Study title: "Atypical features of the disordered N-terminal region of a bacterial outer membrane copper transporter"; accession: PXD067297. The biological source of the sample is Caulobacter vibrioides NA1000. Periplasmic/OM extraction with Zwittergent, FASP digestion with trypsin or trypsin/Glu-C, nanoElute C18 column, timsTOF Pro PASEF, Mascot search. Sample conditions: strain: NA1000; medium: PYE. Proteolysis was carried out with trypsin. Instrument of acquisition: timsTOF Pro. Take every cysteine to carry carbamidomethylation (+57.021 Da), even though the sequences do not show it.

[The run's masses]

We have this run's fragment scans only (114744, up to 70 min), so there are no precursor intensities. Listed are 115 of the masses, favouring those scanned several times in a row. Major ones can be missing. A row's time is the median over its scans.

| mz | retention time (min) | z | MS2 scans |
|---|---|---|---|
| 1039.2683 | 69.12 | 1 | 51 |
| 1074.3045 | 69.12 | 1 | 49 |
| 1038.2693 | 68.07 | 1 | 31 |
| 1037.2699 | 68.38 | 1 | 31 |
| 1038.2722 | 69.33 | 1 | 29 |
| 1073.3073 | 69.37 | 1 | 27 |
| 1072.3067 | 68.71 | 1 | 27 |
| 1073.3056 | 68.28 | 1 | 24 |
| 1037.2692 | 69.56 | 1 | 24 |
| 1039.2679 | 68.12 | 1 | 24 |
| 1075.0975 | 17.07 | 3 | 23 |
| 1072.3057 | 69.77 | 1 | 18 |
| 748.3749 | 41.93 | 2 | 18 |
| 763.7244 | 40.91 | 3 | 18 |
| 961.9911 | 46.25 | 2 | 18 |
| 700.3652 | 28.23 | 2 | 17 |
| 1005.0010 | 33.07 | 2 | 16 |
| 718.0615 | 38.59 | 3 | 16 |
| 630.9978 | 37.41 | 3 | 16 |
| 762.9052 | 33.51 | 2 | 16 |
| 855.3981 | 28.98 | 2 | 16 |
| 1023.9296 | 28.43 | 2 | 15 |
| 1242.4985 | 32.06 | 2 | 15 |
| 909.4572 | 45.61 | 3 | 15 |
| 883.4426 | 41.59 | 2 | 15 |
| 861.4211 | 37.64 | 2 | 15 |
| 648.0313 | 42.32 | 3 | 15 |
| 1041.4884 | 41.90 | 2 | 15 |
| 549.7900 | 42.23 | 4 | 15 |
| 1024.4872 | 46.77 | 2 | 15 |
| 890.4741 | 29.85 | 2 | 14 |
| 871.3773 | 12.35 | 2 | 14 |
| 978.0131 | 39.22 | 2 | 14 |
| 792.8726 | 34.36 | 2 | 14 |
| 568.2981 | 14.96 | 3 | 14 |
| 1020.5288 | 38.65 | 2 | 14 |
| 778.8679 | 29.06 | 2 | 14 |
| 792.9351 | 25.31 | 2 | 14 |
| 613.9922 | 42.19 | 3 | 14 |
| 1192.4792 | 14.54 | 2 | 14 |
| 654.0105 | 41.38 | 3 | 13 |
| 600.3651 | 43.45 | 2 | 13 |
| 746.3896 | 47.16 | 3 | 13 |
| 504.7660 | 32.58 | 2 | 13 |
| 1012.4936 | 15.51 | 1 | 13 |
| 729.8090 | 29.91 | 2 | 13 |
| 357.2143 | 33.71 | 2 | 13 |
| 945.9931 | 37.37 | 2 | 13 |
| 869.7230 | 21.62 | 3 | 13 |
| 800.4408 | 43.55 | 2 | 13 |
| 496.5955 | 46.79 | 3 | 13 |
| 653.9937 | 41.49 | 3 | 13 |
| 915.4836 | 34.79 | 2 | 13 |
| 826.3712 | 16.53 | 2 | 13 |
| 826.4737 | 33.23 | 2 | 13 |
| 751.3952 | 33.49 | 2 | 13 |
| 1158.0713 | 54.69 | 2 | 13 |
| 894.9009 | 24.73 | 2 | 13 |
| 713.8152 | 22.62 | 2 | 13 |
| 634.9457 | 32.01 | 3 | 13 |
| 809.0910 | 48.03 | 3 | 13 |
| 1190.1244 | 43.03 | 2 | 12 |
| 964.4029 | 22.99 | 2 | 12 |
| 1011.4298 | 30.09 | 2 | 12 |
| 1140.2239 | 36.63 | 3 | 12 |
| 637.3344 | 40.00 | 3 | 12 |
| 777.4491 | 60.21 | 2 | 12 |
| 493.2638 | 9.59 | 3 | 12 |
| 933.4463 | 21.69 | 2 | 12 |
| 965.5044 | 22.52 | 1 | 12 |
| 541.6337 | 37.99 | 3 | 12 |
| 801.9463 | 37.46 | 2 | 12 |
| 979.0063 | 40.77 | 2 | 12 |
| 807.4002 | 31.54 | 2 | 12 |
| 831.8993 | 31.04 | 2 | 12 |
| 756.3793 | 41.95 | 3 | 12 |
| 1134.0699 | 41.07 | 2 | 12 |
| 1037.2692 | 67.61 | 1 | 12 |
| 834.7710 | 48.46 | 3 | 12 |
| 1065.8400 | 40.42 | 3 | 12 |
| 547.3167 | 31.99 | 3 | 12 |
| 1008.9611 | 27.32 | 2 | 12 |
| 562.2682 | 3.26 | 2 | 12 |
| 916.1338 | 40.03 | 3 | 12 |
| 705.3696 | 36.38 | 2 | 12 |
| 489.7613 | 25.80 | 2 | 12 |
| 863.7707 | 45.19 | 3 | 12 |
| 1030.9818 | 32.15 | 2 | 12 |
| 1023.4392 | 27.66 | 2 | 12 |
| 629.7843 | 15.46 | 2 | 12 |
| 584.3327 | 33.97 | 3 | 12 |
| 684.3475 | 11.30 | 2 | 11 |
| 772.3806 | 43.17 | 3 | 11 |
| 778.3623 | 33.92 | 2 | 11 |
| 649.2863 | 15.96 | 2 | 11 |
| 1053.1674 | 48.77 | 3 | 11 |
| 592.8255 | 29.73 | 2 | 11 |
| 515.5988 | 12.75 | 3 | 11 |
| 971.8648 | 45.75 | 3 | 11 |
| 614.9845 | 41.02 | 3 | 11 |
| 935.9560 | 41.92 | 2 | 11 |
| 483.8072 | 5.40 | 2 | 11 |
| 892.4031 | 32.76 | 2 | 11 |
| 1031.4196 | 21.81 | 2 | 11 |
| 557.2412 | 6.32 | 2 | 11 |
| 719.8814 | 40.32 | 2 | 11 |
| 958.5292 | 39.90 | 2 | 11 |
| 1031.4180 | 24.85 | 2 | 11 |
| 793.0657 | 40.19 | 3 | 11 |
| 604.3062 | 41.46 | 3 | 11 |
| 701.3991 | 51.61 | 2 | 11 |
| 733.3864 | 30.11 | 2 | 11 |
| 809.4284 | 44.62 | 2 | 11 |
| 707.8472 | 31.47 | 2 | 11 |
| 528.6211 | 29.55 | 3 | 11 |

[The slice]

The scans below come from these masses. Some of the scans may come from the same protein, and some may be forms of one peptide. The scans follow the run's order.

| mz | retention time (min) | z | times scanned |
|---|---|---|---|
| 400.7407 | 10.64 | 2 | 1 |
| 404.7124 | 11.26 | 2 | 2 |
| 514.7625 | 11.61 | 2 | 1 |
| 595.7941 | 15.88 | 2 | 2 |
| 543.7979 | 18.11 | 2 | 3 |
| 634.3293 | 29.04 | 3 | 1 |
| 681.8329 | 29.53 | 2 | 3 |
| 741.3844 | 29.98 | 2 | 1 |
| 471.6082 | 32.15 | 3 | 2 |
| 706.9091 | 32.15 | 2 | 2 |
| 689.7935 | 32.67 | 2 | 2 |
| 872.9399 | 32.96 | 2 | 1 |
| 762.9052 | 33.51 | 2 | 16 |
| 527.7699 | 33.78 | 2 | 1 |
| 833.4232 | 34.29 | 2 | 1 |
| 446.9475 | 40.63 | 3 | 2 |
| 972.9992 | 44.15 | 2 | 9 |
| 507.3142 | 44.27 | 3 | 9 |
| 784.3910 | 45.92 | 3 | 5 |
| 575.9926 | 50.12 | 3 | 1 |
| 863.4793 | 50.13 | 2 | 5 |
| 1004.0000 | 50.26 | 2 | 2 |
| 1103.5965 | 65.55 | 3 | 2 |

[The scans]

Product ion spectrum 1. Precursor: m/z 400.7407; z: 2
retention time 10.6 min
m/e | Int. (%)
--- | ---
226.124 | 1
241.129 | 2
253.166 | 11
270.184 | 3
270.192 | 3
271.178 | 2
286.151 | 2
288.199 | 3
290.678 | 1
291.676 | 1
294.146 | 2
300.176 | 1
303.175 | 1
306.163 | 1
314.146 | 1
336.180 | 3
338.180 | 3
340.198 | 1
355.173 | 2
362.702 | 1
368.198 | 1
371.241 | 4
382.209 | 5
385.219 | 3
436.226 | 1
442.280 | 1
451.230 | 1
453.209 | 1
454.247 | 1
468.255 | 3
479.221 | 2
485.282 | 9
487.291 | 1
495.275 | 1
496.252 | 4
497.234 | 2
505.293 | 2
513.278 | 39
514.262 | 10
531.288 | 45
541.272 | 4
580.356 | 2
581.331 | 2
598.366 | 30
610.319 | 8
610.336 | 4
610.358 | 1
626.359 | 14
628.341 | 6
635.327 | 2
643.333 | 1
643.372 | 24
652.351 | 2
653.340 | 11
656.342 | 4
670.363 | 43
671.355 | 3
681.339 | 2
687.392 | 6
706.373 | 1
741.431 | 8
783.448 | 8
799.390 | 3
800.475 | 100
Ranking:
#1 LRGADLR 60%
What each peak is:
precursor	800.475
y5	531.288
y6-NH3	670.363
b5	513.278
a6	598.366
b6	626.359
b2-NH3	253.166
y5-NH3	514.262
a5	485.282
y6	687.392
b5-NH3	496.252
y2	288.199
b2	270.192
y3-H2O	385.219
y2-NH3	271.178

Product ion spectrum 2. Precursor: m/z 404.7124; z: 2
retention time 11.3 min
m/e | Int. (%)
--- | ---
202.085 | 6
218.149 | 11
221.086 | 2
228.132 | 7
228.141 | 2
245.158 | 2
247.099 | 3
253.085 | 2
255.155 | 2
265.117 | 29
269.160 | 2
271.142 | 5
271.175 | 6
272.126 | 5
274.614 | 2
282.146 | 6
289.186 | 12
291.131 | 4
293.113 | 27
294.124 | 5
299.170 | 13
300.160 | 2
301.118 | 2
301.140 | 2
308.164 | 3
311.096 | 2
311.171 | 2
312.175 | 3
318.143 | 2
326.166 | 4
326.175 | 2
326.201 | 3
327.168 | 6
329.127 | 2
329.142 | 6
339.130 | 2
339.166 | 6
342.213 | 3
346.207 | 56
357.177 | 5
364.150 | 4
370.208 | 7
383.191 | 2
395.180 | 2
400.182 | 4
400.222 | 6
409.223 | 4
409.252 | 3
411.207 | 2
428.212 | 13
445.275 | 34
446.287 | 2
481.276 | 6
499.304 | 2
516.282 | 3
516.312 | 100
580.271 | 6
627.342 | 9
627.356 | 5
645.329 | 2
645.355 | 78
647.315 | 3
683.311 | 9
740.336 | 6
Ranking:
#1 YEAVGAAK 99%
From: Polyribonucleotide nucleotidyltransferase (pnp, B8GWZ0)
What each peak is:
y6	516.312
y7	645.355
y4	346.207
y5	445.275
a2	265.117
b2	293.113
internal AVGA	299.170
y3	289.186
y2	218.149
y7-H2O	627.342
internal AVG	228.132
y3-H2O	271.175
internal EAVG	357.177
b3	364.150

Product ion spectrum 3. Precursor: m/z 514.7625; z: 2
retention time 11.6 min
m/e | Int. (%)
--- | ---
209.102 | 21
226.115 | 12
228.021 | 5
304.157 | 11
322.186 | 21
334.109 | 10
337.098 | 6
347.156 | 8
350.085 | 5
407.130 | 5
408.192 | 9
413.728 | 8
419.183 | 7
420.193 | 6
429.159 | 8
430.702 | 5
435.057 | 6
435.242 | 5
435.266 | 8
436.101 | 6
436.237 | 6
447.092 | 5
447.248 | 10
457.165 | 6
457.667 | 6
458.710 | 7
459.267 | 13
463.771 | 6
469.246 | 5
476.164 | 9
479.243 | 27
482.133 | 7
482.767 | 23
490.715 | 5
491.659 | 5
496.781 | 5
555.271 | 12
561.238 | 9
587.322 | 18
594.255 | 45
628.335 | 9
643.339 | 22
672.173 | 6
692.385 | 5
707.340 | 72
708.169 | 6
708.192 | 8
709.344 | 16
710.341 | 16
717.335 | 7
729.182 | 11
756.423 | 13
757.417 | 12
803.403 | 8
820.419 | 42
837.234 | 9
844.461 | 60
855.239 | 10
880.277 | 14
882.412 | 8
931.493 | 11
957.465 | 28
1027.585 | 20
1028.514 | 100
Ranking:
#1 AHILGEM(+15.99)NK 99%
From: Polyribonucleotide nucleotidyltransferase (pnp, B8GWZ0)
What each peak is:
precursor	1028.514
y6	707.340
y5	594.255
y7	820.419
y8	957.465
y8++	479.243
y6-CH4SO	643.339
b3	322.186
b2	209.102
y7-CH4SO	756.423
y3	408.192
b4	435.266
y7-NH3	803.403
b8	882.412

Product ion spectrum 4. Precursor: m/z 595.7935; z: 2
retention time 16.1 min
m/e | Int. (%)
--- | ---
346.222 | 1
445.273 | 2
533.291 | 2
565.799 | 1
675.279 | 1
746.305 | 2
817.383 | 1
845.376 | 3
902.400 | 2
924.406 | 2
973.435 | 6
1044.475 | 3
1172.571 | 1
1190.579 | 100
Relative to scan 2, the neutral mass is about 382.16 Da heavier. Shared peaks include scan 2's y5. Shifted by that mass: that scan's b2 to 675.279 (b5 here), b3 to 746.305 (b6 here).
Ranking:
#1 (-17.03)-QDRYEAVGAAK 99%
From: Polyribonucleotide nucleotidyltransferase (pnp, B8GWZ0)
What each peak is:
precursor	1190.579
b9	973.435
b7	845.376
b10	1044.475
b6	746.305
b8	902.400
y5	445.273
b5	675.279
a7	817.383

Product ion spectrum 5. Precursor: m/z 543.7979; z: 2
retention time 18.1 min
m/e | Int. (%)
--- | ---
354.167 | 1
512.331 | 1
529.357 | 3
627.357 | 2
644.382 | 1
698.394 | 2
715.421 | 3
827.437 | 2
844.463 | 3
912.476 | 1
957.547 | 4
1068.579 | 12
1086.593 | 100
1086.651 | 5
Ranking:
#1 ELEADVVRR 99%
From: Polyribonucleotide nucleotidyltransferase (pnp, B8GWZ0)
What each peak is:
precursor	1086.593
y8	957.547
y6	715.421
y4	529.357
y7	844.463
y7-NH3	827.437
y5-NH3	627.357
y6-NH3	698.394
y5	644.382
b8	912.476
y4-NH3	512.331
b3-H2O	354.167

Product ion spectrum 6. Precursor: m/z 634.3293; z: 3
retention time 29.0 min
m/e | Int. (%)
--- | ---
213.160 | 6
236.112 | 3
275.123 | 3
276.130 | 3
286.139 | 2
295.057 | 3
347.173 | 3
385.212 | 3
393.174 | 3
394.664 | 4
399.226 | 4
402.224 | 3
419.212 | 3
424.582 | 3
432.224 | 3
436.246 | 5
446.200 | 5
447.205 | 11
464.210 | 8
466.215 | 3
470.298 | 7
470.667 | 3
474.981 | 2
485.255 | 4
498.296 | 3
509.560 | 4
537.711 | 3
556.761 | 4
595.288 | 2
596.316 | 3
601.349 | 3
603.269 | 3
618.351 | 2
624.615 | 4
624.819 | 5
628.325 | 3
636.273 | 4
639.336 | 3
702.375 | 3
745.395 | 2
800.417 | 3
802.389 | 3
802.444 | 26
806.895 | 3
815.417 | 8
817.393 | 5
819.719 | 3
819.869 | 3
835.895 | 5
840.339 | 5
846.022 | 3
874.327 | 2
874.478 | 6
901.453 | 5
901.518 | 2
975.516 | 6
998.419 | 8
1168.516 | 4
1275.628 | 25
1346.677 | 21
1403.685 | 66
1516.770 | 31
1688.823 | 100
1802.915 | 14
Ranking:
#1 VLGDLGAGADTVSEGEVRR 90%
From: Diaminopimelate decarboxylase (lysA, A0A0H3C9G7)
What each peak is:
y17	1688.823
y14	1403.685
y15	1516.770
y12	1275.628
y13	1346.677
a5	470.298
b2	213.160
y18++	901.453
internal LGDL	399.226
precursor-H2O+++	628.325
b5	498.296
b4	385.212
y6	745.395
internal LGD	286.139

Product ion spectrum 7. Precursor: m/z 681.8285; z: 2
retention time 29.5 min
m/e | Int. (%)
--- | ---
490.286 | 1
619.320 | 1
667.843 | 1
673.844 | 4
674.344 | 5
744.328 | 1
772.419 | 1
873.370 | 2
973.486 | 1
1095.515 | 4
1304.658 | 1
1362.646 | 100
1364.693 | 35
Ranking:
#1 (-17.03)-QRPTYDEMLAR 90%
From: Diaminopimelate decarboxylase (lysA, A0A0H3C9G7)
What each peak is:
precursor	1362.646
y9	1095.515
b7	873.370
y5	619.320
b6	744.328

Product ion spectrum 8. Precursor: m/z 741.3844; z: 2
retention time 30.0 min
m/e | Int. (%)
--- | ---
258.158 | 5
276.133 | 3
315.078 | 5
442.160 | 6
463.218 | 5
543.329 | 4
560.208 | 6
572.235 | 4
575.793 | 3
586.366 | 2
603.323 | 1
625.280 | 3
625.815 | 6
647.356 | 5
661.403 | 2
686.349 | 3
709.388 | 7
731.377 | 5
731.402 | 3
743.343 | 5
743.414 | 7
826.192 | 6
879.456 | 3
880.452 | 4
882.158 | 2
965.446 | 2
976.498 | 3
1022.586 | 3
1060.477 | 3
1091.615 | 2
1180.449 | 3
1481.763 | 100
Ranking:
#1 M(+15.99)KDLVGADIAAAYK 90%
From: Polyribonucleotide nucleotidyltransferase (pnp, B8GWZ0)
What each peak is:
precursor	1481.763
precursor-CH4SO++	709.388
b7	731.377
b2	276.133
y9	879.456
y11	1091.615
b5	603.323

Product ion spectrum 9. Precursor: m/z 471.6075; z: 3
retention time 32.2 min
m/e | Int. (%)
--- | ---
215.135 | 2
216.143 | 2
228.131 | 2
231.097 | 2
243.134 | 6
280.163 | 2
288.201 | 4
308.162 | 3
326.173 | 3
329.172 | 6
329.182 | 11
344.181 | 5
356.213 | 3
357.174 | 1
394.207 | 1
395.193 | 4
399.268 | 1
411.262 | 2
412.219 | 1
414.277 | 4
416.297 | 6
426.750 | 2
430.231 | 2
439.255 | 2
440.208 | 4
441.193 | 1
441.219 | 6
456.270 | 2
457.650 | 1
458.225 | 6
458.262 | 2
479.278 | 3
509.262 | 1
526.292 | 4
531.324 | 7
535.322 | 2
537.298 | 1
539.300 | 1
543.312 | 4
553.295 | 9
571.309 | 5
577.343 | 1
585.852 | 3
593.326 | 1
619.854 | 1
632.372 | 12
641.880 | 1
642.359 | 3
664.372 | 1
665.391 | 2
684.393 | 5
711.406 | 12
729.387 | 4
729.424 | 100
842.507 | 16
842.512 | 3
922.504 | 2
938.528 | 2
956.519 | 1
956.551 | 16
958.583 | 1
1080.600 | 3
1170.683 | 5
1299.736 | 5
Ranking:
#1 IETINIPTDKIR 99%
From: Polyribonucleotide nucleotidyltransferase (pnp, B8GWZ0)
What each peak is:
y6	729.424
y8	956.551
y7	842.507
y6-H2O	711.406
y5	632.372
internal TIN	329.182
b5-H2O	553.295
y4	531.324
internal ETIN	458.225
y3	416.297
b2	243.134
y11	1299.736
b6	684.393
b3	344.181
b5	571.309
y10	1170.683
y2	288.201
a5	543.312
y6-H2O++	356.213
b3-H2O	326.173
y10++	585.852
internal ET	231.097
y9++	535.322
internal TDKI	458.262
b4-H2O	439.255
b11++	619.854
y3-NH3	399.268

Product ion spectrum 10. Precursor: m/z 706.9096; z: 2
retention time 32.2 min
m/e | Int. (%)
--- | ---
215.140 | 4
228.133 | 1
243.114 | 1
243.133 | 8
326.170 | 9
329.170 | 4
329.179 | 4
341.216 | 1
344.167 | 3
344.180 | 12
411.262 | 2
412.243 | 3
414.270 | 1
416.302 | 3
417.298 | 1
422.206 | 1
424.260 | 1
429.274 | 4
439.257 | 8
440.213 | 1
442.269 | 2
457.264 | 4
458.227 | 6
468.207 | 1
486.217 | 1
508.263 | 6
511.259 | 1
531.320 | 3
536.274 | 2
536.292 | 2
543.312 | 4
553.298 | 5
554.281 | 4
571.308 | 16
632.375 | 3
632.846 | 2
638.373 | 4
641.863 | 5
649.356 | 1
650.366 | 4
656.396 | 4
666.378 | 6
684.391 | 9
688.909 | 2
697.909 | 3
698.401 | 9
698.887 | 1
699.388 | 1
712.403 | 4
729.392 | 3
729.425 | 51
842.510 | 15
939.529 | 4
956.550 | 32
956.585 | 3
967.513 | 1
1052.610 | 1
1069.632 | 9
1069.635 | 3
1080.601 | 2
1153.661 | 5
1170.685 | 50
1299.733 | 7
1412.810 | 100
Same neutral mass as scan 9, at another charge and at about the same time. The peaks in common include that scan's y3, y4, y5, y6, y7, y8, y10 and y11.
Ranking:
#1 IETINIPTDKIR 99%
From: Polyribonucleotide nucleotidyltransferase (pnp, B8GWZ0)
What each peak is:
precursor	1412.810
y6	729.425
y10	1170.685
y8	956.550
b5	571.308
y7	842.510
b3	344.180
b6	684.391
precursor-NH3++	698.401
b3-H2O	326.170
b2	243.133
b4-H2O	439.257
y11	1299.733
b6-H2O	666.378
internal ETIN	458.227
y10-NH3	1153.661
b5-H2O	553.298
y11++	650.366
a4	429.274
b4	457.264
a5	543.312
y8-NH3	939.529
b5-NH3	554.281
internal TIN	329.179
a6	656.396
y6-NH3	712.403
a2	215.140
y4	531.320
y9	1069.635
y5	632.375
precursor-H2O++	697.909
y3	416.302
internal TINI	442.269
y9-NH3	1052.610
internal IN	228.133
internal INI	341.216

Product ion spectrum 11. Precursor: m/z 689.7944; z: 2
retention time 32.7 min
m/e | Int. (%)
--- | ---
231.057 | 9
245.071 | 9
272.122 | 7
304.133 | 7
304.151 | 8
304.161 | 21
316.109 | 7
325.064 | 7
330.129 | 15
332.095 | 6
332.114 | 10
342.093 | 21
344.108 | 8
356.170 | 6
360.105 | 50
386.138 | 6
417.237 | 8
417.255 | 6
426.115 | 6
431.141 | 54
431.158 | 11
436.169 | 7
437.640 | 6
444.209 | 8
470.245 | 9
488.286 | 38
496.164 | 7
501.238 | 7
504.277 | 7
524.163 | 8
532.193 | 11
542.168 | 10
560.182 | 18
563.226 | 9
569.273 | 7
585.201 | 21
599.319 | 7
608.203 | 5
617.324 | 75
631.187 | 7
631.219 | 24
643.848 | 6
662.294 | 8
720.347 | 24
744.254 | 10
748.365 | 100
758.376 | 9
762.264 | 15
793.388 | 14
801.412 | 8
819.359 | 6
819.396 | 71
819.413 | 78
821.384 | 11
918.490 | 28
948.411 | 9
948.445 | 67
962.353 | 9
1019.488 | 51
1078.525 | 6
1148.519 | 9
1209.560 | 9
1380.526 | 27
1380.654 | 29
Ranking:
#1 DDEAEAMEALER 99%
From: Endoribonuclease YbeY (ybeY, B8GX09)
What each peak is:
y6	748.365
y5	617.324
y7	819.396
y8	948.445
b4	431.141
y9	1019.488
b3	360.105
y4	488.286
b6	631.219
y2	304.161
b3-H2O	342.093
b5	560.182
internal EAE	330.129
b7	762.264
b5-H2O	542.168
a3	332.114
b7-H2O	744.254
b9	962.353
b2	231.057
y10	1148.519
y5-H2O	599.319
internal AEA	272.122
y9-H2O++	501.238

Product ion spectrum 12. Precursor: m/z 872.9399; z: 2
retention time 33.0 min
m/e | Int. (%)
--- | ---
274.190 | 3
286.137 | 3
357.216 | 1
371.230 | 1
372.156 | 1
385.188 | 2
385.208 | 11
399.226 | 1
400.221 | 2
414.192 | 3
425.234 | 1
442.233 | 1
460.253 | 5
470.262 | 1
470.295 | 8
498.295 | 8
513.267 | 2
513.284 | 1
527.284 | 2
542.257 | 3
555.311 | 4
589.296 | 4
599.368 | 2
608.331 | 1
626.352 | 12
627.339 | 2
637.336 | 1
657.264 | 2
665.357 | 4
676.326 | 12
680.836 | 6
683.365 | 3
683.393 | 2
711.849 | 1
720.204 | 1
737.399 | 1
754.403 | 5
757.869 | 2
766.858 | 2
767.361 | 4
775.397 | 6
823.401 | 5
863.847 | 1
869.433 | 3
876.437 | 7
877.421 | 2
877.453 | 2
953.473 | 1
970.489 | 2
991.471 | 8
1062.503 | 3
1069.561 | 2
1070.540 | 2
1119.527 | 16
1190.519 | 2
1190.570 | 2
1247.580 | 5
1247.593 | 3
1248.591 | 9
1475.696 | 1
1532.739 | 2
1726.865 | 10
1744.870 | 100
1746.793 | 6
Compared with scan 6, the neutral mass is about 156.10 Da lighter. Recurring here: that scan's b4 and b5. Moved by the same mass: scan 6's y6 to 589.296 (y5 here), y12 to 1119.527 (y11 here), y13 to 1190.570 (y12 here), y14 to 1247.580 (y13 here), y17 to 1532.739 (y16 here).
Ranking:
#1 VLGDLGAGADTVSEGEVR 99%
From: Diaminopimelate decarboxylase (lysA, A0A0H3C9G7)
What each peak is:
precursor	1744.870
y11	1119.527
y6	676.326
b7	626.352
b4	385.208
a5	470.295
y9	991.471
b5	498.295
y8	876.437
y7	775.397
y14++	680.836
b9	754.403
y4	460.253
y13	1247.580
y17++	823.401
b6	555.311
b8-H2O	665.357
y16++ isotope	767.361
y5	589.296
b10	869.433
y10	1062.503
y2	274.190
b8	683.365
internal LGD	286.137
y16++	766.858
y12	1190.570
b12	1069.561
y16-H2O++	757.869
b11	970.489
y16	1532.739
internal LGDL	399.226
y4-H2O	442.233
y15	1475.696
b7-H2O	608.331

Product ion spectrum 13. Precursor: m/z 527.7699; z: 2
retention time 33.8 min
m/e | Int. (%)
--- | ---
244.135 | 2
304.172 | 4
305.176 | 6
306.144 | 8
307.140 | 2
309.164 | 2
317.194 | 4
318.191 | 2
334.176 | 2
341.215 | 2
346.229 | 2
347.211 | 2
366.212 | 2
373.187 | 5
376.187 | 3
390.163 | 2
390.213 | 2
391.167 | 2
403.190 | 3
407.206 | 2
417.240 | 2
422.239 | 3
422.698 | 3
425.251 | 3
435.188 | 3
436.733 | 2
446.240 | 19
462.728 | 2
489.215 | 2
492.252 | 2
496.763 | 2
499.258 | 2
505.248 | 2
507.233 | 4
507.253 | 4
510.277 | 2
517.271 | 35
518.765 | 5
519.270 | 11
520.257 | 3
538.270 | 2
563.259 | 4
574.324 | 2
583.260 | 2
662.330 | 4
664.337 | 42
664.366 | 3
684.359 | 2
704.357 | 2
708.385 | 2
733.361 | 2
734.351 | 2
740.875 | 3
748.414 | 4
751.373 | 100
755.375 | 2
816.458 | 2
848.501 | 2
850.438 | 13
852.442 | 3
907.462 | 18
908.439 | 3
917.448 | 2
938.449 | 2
Ranking:
#1 FGVSFAEAAR 99%
From: Diaminopimelate decarboxylase (lysA, A0A0H3C9G7)
What each peak is:
y7	751.373
y6	664.337
y5	517.271
y4	446.240
y9	907.462
y8	850.438
internal SFA	306.144
b4-H2O	373.187
precursor-H2O++	518.765
y3	317.194
b5-H2O	520.257
y7++	376.187
internal SFAE	435.188
internal VSF	334.176
y7-NH3	734.351
y5-H2O	499.258
b5	538.270
y7-H2O	733.361

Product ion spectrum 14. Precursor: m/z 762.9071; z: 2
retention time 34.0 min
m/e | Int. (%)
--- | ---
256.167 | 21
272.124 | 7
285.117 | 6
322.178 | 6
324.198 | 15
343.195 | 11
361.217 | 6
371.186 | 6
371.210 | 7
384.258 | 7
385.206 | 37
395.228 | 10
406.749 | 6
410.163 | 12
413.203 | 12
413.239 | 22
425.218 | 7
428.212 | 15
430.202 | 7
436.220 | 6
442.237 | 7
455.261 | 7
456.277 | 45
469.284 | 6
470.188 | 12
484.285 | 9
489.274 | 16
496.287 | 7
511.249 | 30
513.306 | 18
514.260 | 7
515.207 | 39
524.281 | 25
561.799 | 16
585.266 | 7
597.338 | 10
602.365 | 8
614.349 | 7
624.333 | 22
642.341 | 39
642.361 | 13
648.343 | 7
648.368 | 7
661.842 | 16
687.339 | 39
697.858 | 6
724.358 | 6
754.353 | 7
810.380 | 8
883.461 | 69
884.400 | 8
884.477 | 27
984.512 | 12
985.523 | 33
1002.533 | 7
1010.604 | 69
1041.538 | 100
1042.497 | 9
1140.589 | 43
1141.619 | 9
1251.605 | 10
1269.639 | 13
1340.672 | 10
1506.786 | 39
Ranking:
#1 IAAEVGTPVYVYSR 99%
From: Diaminopimelate decarboxylase (lysA, A0A0H3C9G7)
What each peak is:
y9	1041.538
y7	883.461
a5	456.277
y10	1140.589
b7	642.341
y5	687.339
b4	385.206
y4	524.281
b7-H2O	624.333
b3	256.167
y12-H2O++	661.842
y10-H2O++	561.799
y11	1269.639
y8	984.512
y12	1340.672
b5	484.285
a7	614.349
internal AAE	272.124
y3	425.218
y7++	442.237
y13-NH3++	697.858

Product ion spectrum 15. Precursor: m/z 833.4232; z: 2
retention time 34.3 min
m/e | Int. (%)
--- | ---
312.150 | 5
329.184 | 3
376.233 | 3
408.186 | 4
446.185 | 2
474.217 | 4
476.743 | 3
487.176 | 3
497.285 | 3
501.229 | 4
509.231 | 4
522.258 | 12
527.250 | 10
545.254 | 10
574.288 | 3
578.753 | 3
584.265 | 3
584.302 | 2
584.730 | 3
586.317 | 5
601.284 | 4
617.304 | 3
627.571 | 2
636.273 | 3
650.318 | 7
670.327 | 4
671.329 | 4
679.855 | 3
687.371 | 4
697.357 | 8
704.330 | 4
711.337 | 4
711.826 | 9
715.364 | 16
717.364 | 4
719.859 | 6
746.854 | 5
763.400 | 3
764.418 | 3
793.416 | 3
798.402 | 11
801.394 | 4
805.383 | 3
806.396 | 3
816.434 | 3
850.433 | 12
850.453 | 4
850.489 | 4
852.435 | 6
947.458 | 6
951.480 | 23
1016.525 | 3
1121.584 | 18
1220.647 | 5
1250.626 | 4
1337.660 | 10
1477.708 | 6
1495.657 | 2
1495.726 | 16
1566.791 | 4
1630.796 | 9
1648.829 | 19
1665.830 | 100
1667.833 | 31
Ranking:
#1 VAGTSEGLTSLQM(+15.99)DIK 99%
From: Polyribonucleotide nucleotidyltransferase (pnp, B8GWZ0)
What each peak is:
precursor	1665.830
y8	951.480
y10	1121.584
b8	715.364
y14	1495.726
y7	850.433
y4	522.258
b9-H2O	798.402
b6-H2O	527.250
y12	1337.660
b6	545.254
b8-H2O	697.357
y5	650.318
y13++	719.859
y14-H2O	1477.708
y5-CH4SO	586.317
y13-NH3++	711.337
y11	1250.626
a8	687.371
y11-NH3++	617.304
y6	763.400
b4	329.184
b11	1016.525
b7-H2O	584.265

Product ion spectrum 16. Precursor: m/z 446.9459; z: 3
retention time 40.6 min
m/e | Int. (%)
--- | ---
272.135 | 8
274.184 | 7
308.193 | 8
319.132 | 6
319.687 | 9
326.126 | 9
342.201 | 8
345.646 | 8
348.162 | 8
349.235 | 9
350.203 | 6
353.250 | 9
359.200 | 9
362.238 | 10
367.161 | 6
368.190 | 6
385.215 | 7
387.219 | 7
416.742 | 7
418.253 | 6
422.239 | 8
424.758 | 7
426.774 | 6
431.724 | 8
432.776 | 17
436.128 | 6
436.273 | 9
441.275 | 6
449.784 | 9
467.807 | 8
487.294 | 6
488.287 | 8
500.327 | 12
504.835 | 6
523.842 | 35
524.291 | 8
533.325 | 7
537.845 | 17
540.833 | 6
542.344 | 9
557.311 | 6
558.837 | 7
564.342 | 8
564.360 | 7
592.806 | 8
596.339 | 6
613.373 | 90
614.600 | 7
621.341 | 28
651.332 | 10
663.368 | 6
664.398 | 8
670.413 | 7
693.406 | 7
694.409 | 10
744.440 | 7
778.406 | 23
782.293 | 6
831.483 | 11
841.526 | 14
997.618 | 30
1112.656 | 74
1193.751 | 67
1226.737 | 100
Ranking:
#1 LIDRPIRPLFV 99%
From: Polyribonucleotide nucleotidyltransferase (pnp, B8GWZ0)
What each peak is:
y10++	613.373
y9	1112.656
y8	997.618
b9++	537.845
b7++	432.776
y7	841.526
b3	342.201
precursor-NH3+++	441.275

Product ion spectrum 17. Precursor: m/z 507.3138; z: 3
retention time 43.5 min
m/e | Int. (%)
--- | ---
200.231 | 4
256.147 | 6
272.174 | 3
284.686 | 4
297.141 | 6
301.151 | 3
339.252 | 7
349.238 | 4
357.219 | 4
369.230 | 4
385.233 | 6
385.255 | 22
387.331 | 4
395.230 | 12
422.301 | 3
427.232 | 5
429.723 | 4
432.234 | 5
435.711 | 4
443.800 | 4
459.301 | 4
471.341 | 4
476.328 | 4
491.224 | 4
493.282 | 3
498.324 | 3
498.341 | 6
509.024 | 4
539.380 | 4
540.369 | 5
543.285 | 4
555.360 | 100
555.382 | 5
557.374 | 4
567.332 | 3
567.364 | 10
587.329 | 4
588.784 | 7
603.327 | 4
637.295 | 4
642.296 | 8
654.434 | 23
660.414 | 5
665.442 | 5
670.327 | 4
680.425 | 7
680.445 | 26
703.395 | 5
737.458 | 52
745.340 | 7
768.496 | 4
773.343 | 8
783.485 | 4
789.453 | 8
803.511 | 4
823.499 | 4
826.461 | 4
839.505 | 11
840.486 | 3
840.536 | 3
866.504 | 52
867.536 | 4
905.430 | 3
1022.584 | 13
Ranking:
#1 TVRPILGEVGILPR 99%
From: Polyribonucleotide nucleotidyltransferase (pnp, B8GWZ0)
What each peak is:
y5	555.360
b7	737.458
b8	866.504
b6	680.445
y6	654.434
y3	385.255
b10	1022.584
b5	567.364
y4	498.341
y12++	660.414
b3	357.219
b7++	369.230
y7	783.485
y8	840.486
y2	272.174

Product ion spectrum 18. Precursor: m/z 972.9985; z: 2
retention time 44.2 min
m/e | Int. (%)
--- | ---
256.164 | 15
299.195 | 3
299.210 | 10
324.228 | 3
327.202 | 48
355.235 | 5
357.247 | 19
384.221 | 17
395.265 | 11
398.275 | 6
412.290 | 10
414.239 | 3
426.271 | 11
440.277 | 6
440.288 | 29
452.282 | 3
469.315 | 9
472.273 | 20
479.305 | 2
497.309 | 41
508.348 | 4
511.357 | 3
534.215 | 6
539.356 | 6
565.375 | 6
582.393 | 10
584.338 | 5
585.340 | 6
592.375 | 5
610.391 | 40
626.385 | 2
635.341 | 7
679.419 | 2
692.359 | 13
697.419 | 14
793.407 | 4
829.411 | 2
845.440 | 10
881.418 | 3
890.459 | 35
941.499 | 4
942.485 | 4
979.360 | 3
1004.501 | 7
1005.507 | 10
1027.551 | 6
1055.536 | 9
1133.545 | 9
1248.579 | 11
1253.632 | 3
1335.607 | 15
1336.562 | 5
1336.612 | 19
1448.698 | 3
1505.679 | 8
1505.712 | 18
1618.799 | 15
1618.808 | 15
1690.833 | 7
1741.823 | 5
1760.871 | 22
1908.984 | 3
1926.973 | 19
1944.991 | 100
Ranking:
#1 AIAALGLSDENPTGYDPLK 99%
From: Polyribonucleotide nucleotidyltransferase (pnp, B8GWZ0)
What each peak is:
precursor	1944.991
b4	327.202
b6	497.309
b7	610.391
y8	890.459
b5	440.288
y17	1760.871
y4	472.273
y3	357.247
y12 isotope	1336.612
y14	1505.712
y15	1618.799
y12	1335.607
b3	256.164
b8	697.419
y6	692.359
y11	1248.579
a5	412.290
a7	582.393
a6	469.315
b11	1055.536
y10	1133.545
y9	1004.501
y5	635.341
internal PTGYD	534.215
b7-H2O	592.375
internal ALGL	355.235
b10	941.499
y7	793.407
b13	1253.632
y13	1448.698
b8-H2O	679.419
b6-H2O	479.305

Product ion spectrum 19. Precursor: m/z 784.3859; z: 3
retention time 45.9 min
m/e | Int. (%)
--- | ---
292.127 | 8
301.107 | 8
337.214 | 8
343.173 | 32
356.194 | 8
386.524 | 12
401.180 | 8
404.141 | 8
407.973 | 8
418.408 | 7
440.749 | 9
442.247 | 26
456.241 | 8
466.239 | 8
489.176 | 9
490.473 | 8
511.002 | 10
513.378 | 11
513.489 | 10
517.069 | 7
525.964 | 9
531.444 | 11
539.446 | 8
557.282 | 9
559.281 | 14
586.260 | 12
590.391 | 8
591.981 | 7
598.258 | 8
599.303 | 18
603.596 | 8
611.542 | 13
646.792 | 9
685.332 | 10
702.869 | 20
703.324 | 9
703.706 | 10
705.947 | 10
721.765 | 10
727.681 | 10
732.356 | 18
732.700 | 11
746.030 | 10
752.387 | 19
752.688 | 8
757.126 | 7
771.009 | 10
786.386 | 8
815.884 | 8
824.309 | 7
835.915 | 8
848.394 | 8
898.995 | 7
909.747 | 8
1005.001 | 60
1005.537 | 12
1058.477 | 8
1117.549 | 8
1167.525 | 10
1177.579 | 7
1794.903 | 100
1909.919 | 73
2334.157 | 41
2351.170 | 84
Ranking:
#1 VGWVDGAYVLNPTLDEMKESK 90%
From: Polyribonucleotide nucleotidyltransferase (pnp, B8GWZ0)
What each peak is:
y16	1794.903
precursor	2351.170
y17	1909.919
y18++	1005.001
b3	343.173
b4	442.247
y12++	702.869
y13++	752.387
b7	685.332
b5	557.282
b8	848.394
internal WVD	401.180
y20-H2O++	1117.549
y10	1177.579

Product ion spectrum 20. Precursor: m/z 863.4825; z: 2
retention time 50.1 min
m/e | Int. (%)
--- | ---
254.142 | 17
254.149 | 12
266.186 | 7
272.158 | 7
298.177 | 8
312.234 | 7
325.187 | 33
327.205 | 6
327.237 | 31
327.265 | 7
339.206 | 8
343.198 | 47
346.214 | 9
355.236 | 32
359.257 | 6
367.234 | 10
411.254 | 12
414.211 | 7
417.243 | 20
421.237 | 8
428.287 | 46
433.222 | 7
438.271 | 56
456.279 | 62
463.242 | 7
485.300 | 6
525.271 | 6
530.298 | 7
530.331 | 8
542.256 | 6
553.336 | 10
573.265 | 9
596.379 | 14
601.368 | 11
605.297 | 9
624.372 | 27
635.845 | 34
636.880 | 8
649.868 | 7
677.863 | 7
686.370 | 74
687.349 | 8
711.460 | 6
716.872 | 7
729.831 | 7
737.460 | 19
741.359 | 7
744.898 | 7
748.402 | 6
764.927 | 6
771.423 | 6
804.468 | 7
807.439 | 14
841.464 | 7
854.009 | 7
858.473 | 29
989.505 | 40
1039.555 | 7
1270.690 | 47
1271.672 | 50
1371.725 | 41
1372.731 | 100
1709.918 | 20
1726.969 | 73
Ranking:
#1 IAGITPAIMEQALAQAK 99%
From: Polyribonucleotide nucleotidyltransferase (pnp, B8GWZ0)
What each peak is:
y13++	686.370
b5	456.279
b5-H2O	438.271
y12	1270.690
internal AGIT	343.198
a5	428.287
y13	1371.725
y9	989.505
y12++	635.845
b4	355.236
y8	858.473
b7	624.372
y4	417.243
b8	737.460
a7	596.379
y6	601.368
b6	553.336
y3	346.214
y5	530.331
y13-NH3++	677.863
y15++	771.423

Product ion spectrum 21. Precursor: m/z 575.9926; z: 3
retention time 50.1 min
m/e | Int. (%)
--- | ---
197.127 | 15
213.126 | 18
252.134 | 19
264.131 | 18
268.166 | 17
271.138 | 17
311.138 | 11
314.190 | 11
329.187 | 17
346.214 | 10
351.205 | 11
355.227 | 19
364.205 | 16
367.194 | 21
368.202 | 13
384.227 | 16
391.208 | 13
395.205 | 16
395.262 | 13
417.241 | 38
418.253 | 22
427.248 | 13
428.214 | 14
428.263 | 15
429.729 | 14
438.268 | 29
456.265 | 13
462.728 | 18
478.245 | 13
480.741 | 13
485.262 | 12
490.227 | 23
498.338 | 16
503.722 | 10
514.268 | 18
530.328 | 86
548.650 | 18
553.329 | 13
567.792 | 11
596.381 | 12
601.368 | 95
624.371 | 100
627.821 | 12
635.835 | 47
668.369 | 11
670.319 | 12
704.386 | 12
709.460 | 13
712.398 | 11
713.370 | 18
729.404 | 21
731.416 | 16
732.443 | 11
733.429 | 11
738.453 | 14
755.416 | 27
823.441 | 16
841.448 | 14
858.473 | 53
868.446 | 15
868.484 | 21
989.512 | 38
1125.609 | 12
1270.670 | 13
The same neutral mass as scan 20, in a different charge state and at about the same time. The peaks in common include that scan's y3, y4, y5, y6, y8, y9, y12 and y12++.
Ranking:
#1 IAGITPAIMEQALAQAK 99%
From: Polyribonucleotide nucleotidyltransferase (pnp, B8GWZ0)
What each peak is:
b7	624.371
y6	601.368
y5	530.328
y8	858.473
y12++	635.835
y4	417.241
y9	989.512
b5-H2O	438.268
b9	868.484
b4	355.227
y3-NH3	329.187
internal AQA	271.138
y8-NH3	841.448
y8++	429.729
b6	553.329
y12	1270.670
b11	1125.609
internal PAIMEQ	670.319
y7-NH3	712.398
y3	346.214

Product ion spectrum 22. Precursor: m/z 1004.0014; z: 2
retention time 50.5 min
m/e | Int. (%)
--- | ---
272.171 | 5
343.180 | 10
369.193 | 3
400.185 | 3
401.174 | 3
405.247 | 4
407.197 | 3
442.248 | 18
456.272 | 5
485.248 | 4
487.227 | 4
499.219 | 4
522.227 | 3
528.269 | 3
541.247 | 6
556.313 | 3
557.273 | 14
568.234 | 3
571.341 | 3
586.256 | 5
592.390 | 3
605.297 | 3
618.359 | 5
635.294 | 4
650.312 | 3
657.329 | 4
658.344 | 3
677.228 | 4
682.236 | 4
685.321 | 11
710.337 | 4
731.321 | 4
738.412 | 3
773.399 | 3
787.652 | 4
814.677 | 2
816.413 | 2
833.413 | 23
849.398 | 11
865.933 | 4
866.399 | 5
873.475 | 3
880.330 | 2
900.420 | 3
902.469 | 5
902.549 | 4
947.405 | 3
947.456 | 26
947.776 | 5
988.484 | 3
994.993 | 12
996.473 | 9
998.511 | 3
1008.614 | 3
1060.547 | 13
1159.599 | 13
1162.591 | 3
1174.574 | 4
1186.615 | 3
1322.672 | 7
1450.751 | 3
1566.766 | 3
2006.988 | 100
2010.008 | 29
Relative to scan 19, this peptide measures about 344.15 Da lighter. Shared peaks include that scan's b3, b4, b5 and b7. Moved by the same mass: that scan's y10 to 833.413 (y7 here), y16 to 1450.751 (y13 here).
Ranking:
#1 VGWVDGAYVLNPTLDEMK 99%
From: Polyribonucleotide nucleotidyltransferase (pnp, B8GWZ0)
What each peak is:
precursor	2006.988
b9	947.456
y7	833.413
b4	442.248
b5	557.273
b10	1060.547
y10	1159.599
precursor-H2O++	994.993
b7	685.321
b3	343.180
y11	1322.672
b11	1174.574
y13	1450.751
y3	407.197
y4	522.227

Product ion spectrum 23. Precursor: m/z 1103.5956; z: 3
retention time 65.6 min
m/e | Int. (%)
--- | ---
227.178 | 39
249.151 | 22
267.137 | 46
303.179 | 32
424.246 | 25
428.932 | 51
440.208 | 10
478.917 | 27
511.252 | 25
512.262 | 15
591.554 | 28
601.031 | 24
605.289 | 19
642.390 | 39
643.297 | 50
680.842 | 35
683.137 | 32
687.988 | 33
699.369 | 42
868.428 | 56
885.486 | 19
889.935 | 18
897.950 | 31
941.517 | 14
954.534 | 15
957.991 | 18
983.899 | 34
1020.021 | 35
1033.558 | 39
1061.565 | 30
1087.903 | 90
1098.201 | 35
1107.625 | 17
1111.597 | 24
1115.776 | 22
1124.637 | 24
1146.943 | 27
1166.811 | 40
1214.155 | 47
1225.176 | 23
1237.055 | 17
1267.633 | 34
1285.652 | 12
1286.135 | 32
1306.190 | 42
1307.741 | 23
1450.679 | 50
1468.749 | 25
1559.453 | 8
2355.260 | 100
Ranking: no peptide assigned

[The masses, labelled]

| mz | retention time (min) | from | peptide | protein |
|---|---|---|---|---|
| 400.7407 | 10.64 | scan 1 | LRGADLR (uncertain) | - |
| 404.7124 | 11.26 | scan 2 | YEAVGAAK | pnp |
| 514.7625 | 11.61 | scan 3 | AHILGEM(+15.99)NK | pnp |
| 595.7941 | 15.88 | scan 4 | (-17.03)-QDRYEAVGAAK | pnp |
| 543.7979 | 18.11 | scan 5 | ELEADVVRR | pnp |
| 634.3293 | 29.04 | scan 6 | VLGDLGAGADTVSEGEVRR | lysA |
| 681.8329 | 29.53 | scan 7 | (-17.03)-QRPTYDEMLAR | lysA |
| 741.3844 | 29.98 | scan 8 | M(+15.99)KDLVGADIAAAYK | pnp |
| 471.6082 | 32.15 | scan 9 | IETINIPTDKIR | pnp |
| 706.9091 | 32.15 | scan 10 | IETINIPTDKIR | pnp |
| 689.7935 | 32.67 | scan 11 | DDEAEAMEALER | ybeY |
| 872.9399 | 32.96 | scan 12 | VLGDLGAGADTVSEGEVR | lysA |
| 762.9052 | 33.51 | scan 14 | IAAEVGTPVYVYSR | lysA |
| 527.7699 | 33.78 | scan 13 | FGVSFAEAAR | lysA |
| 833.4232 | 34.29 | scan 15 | VAGTSEGLTSLQM(+15.99)DIK | pnp |
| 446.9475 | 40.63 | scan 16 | LIDRPIRPLFV | pnp |
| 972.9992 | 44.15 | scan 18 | AIAALGLSDENPTGYDPLK | pnp |
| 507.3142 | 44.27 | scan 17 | TVRPILGEVGILPR | pnp |
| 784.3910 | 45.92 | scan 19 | VGWVDGAYVLNPTLDEMKESK | pnp |
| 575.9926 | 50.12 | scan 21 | IAGITPAIMEQALAQAK | pnp |
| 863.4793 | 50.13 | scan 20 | IAGITPAIMEQALAQAK | pnp |
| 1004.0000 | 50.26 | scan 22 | VGWVDGAYVLNPTLDEMK | pnp |
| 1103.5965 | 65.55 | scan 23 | unknown | - |

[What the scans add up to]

- Scans 2, 3, 4, 5, 8, 9, 10, 15, 16, 17, 18, 19, 20, 21 and 22: 13 peptides of Polyribonucleotide nucleotidyltransferase (pnp, B8GWZ0). These scans cover residues 94-104, 154-174, 245-258, 263-273, 276-294, 301-309, 325-338, 497-529, 533-541 and 557-568 of its 712 residues.
- Scans 6, 7, 12, 13 and 14: 5 peptides of Diaminopimelate decarboxylase (lysA, A0A0H3C9G7). These scans cover residues 21-34, 73-91, 174-183 and 404-414 of its 421 residues.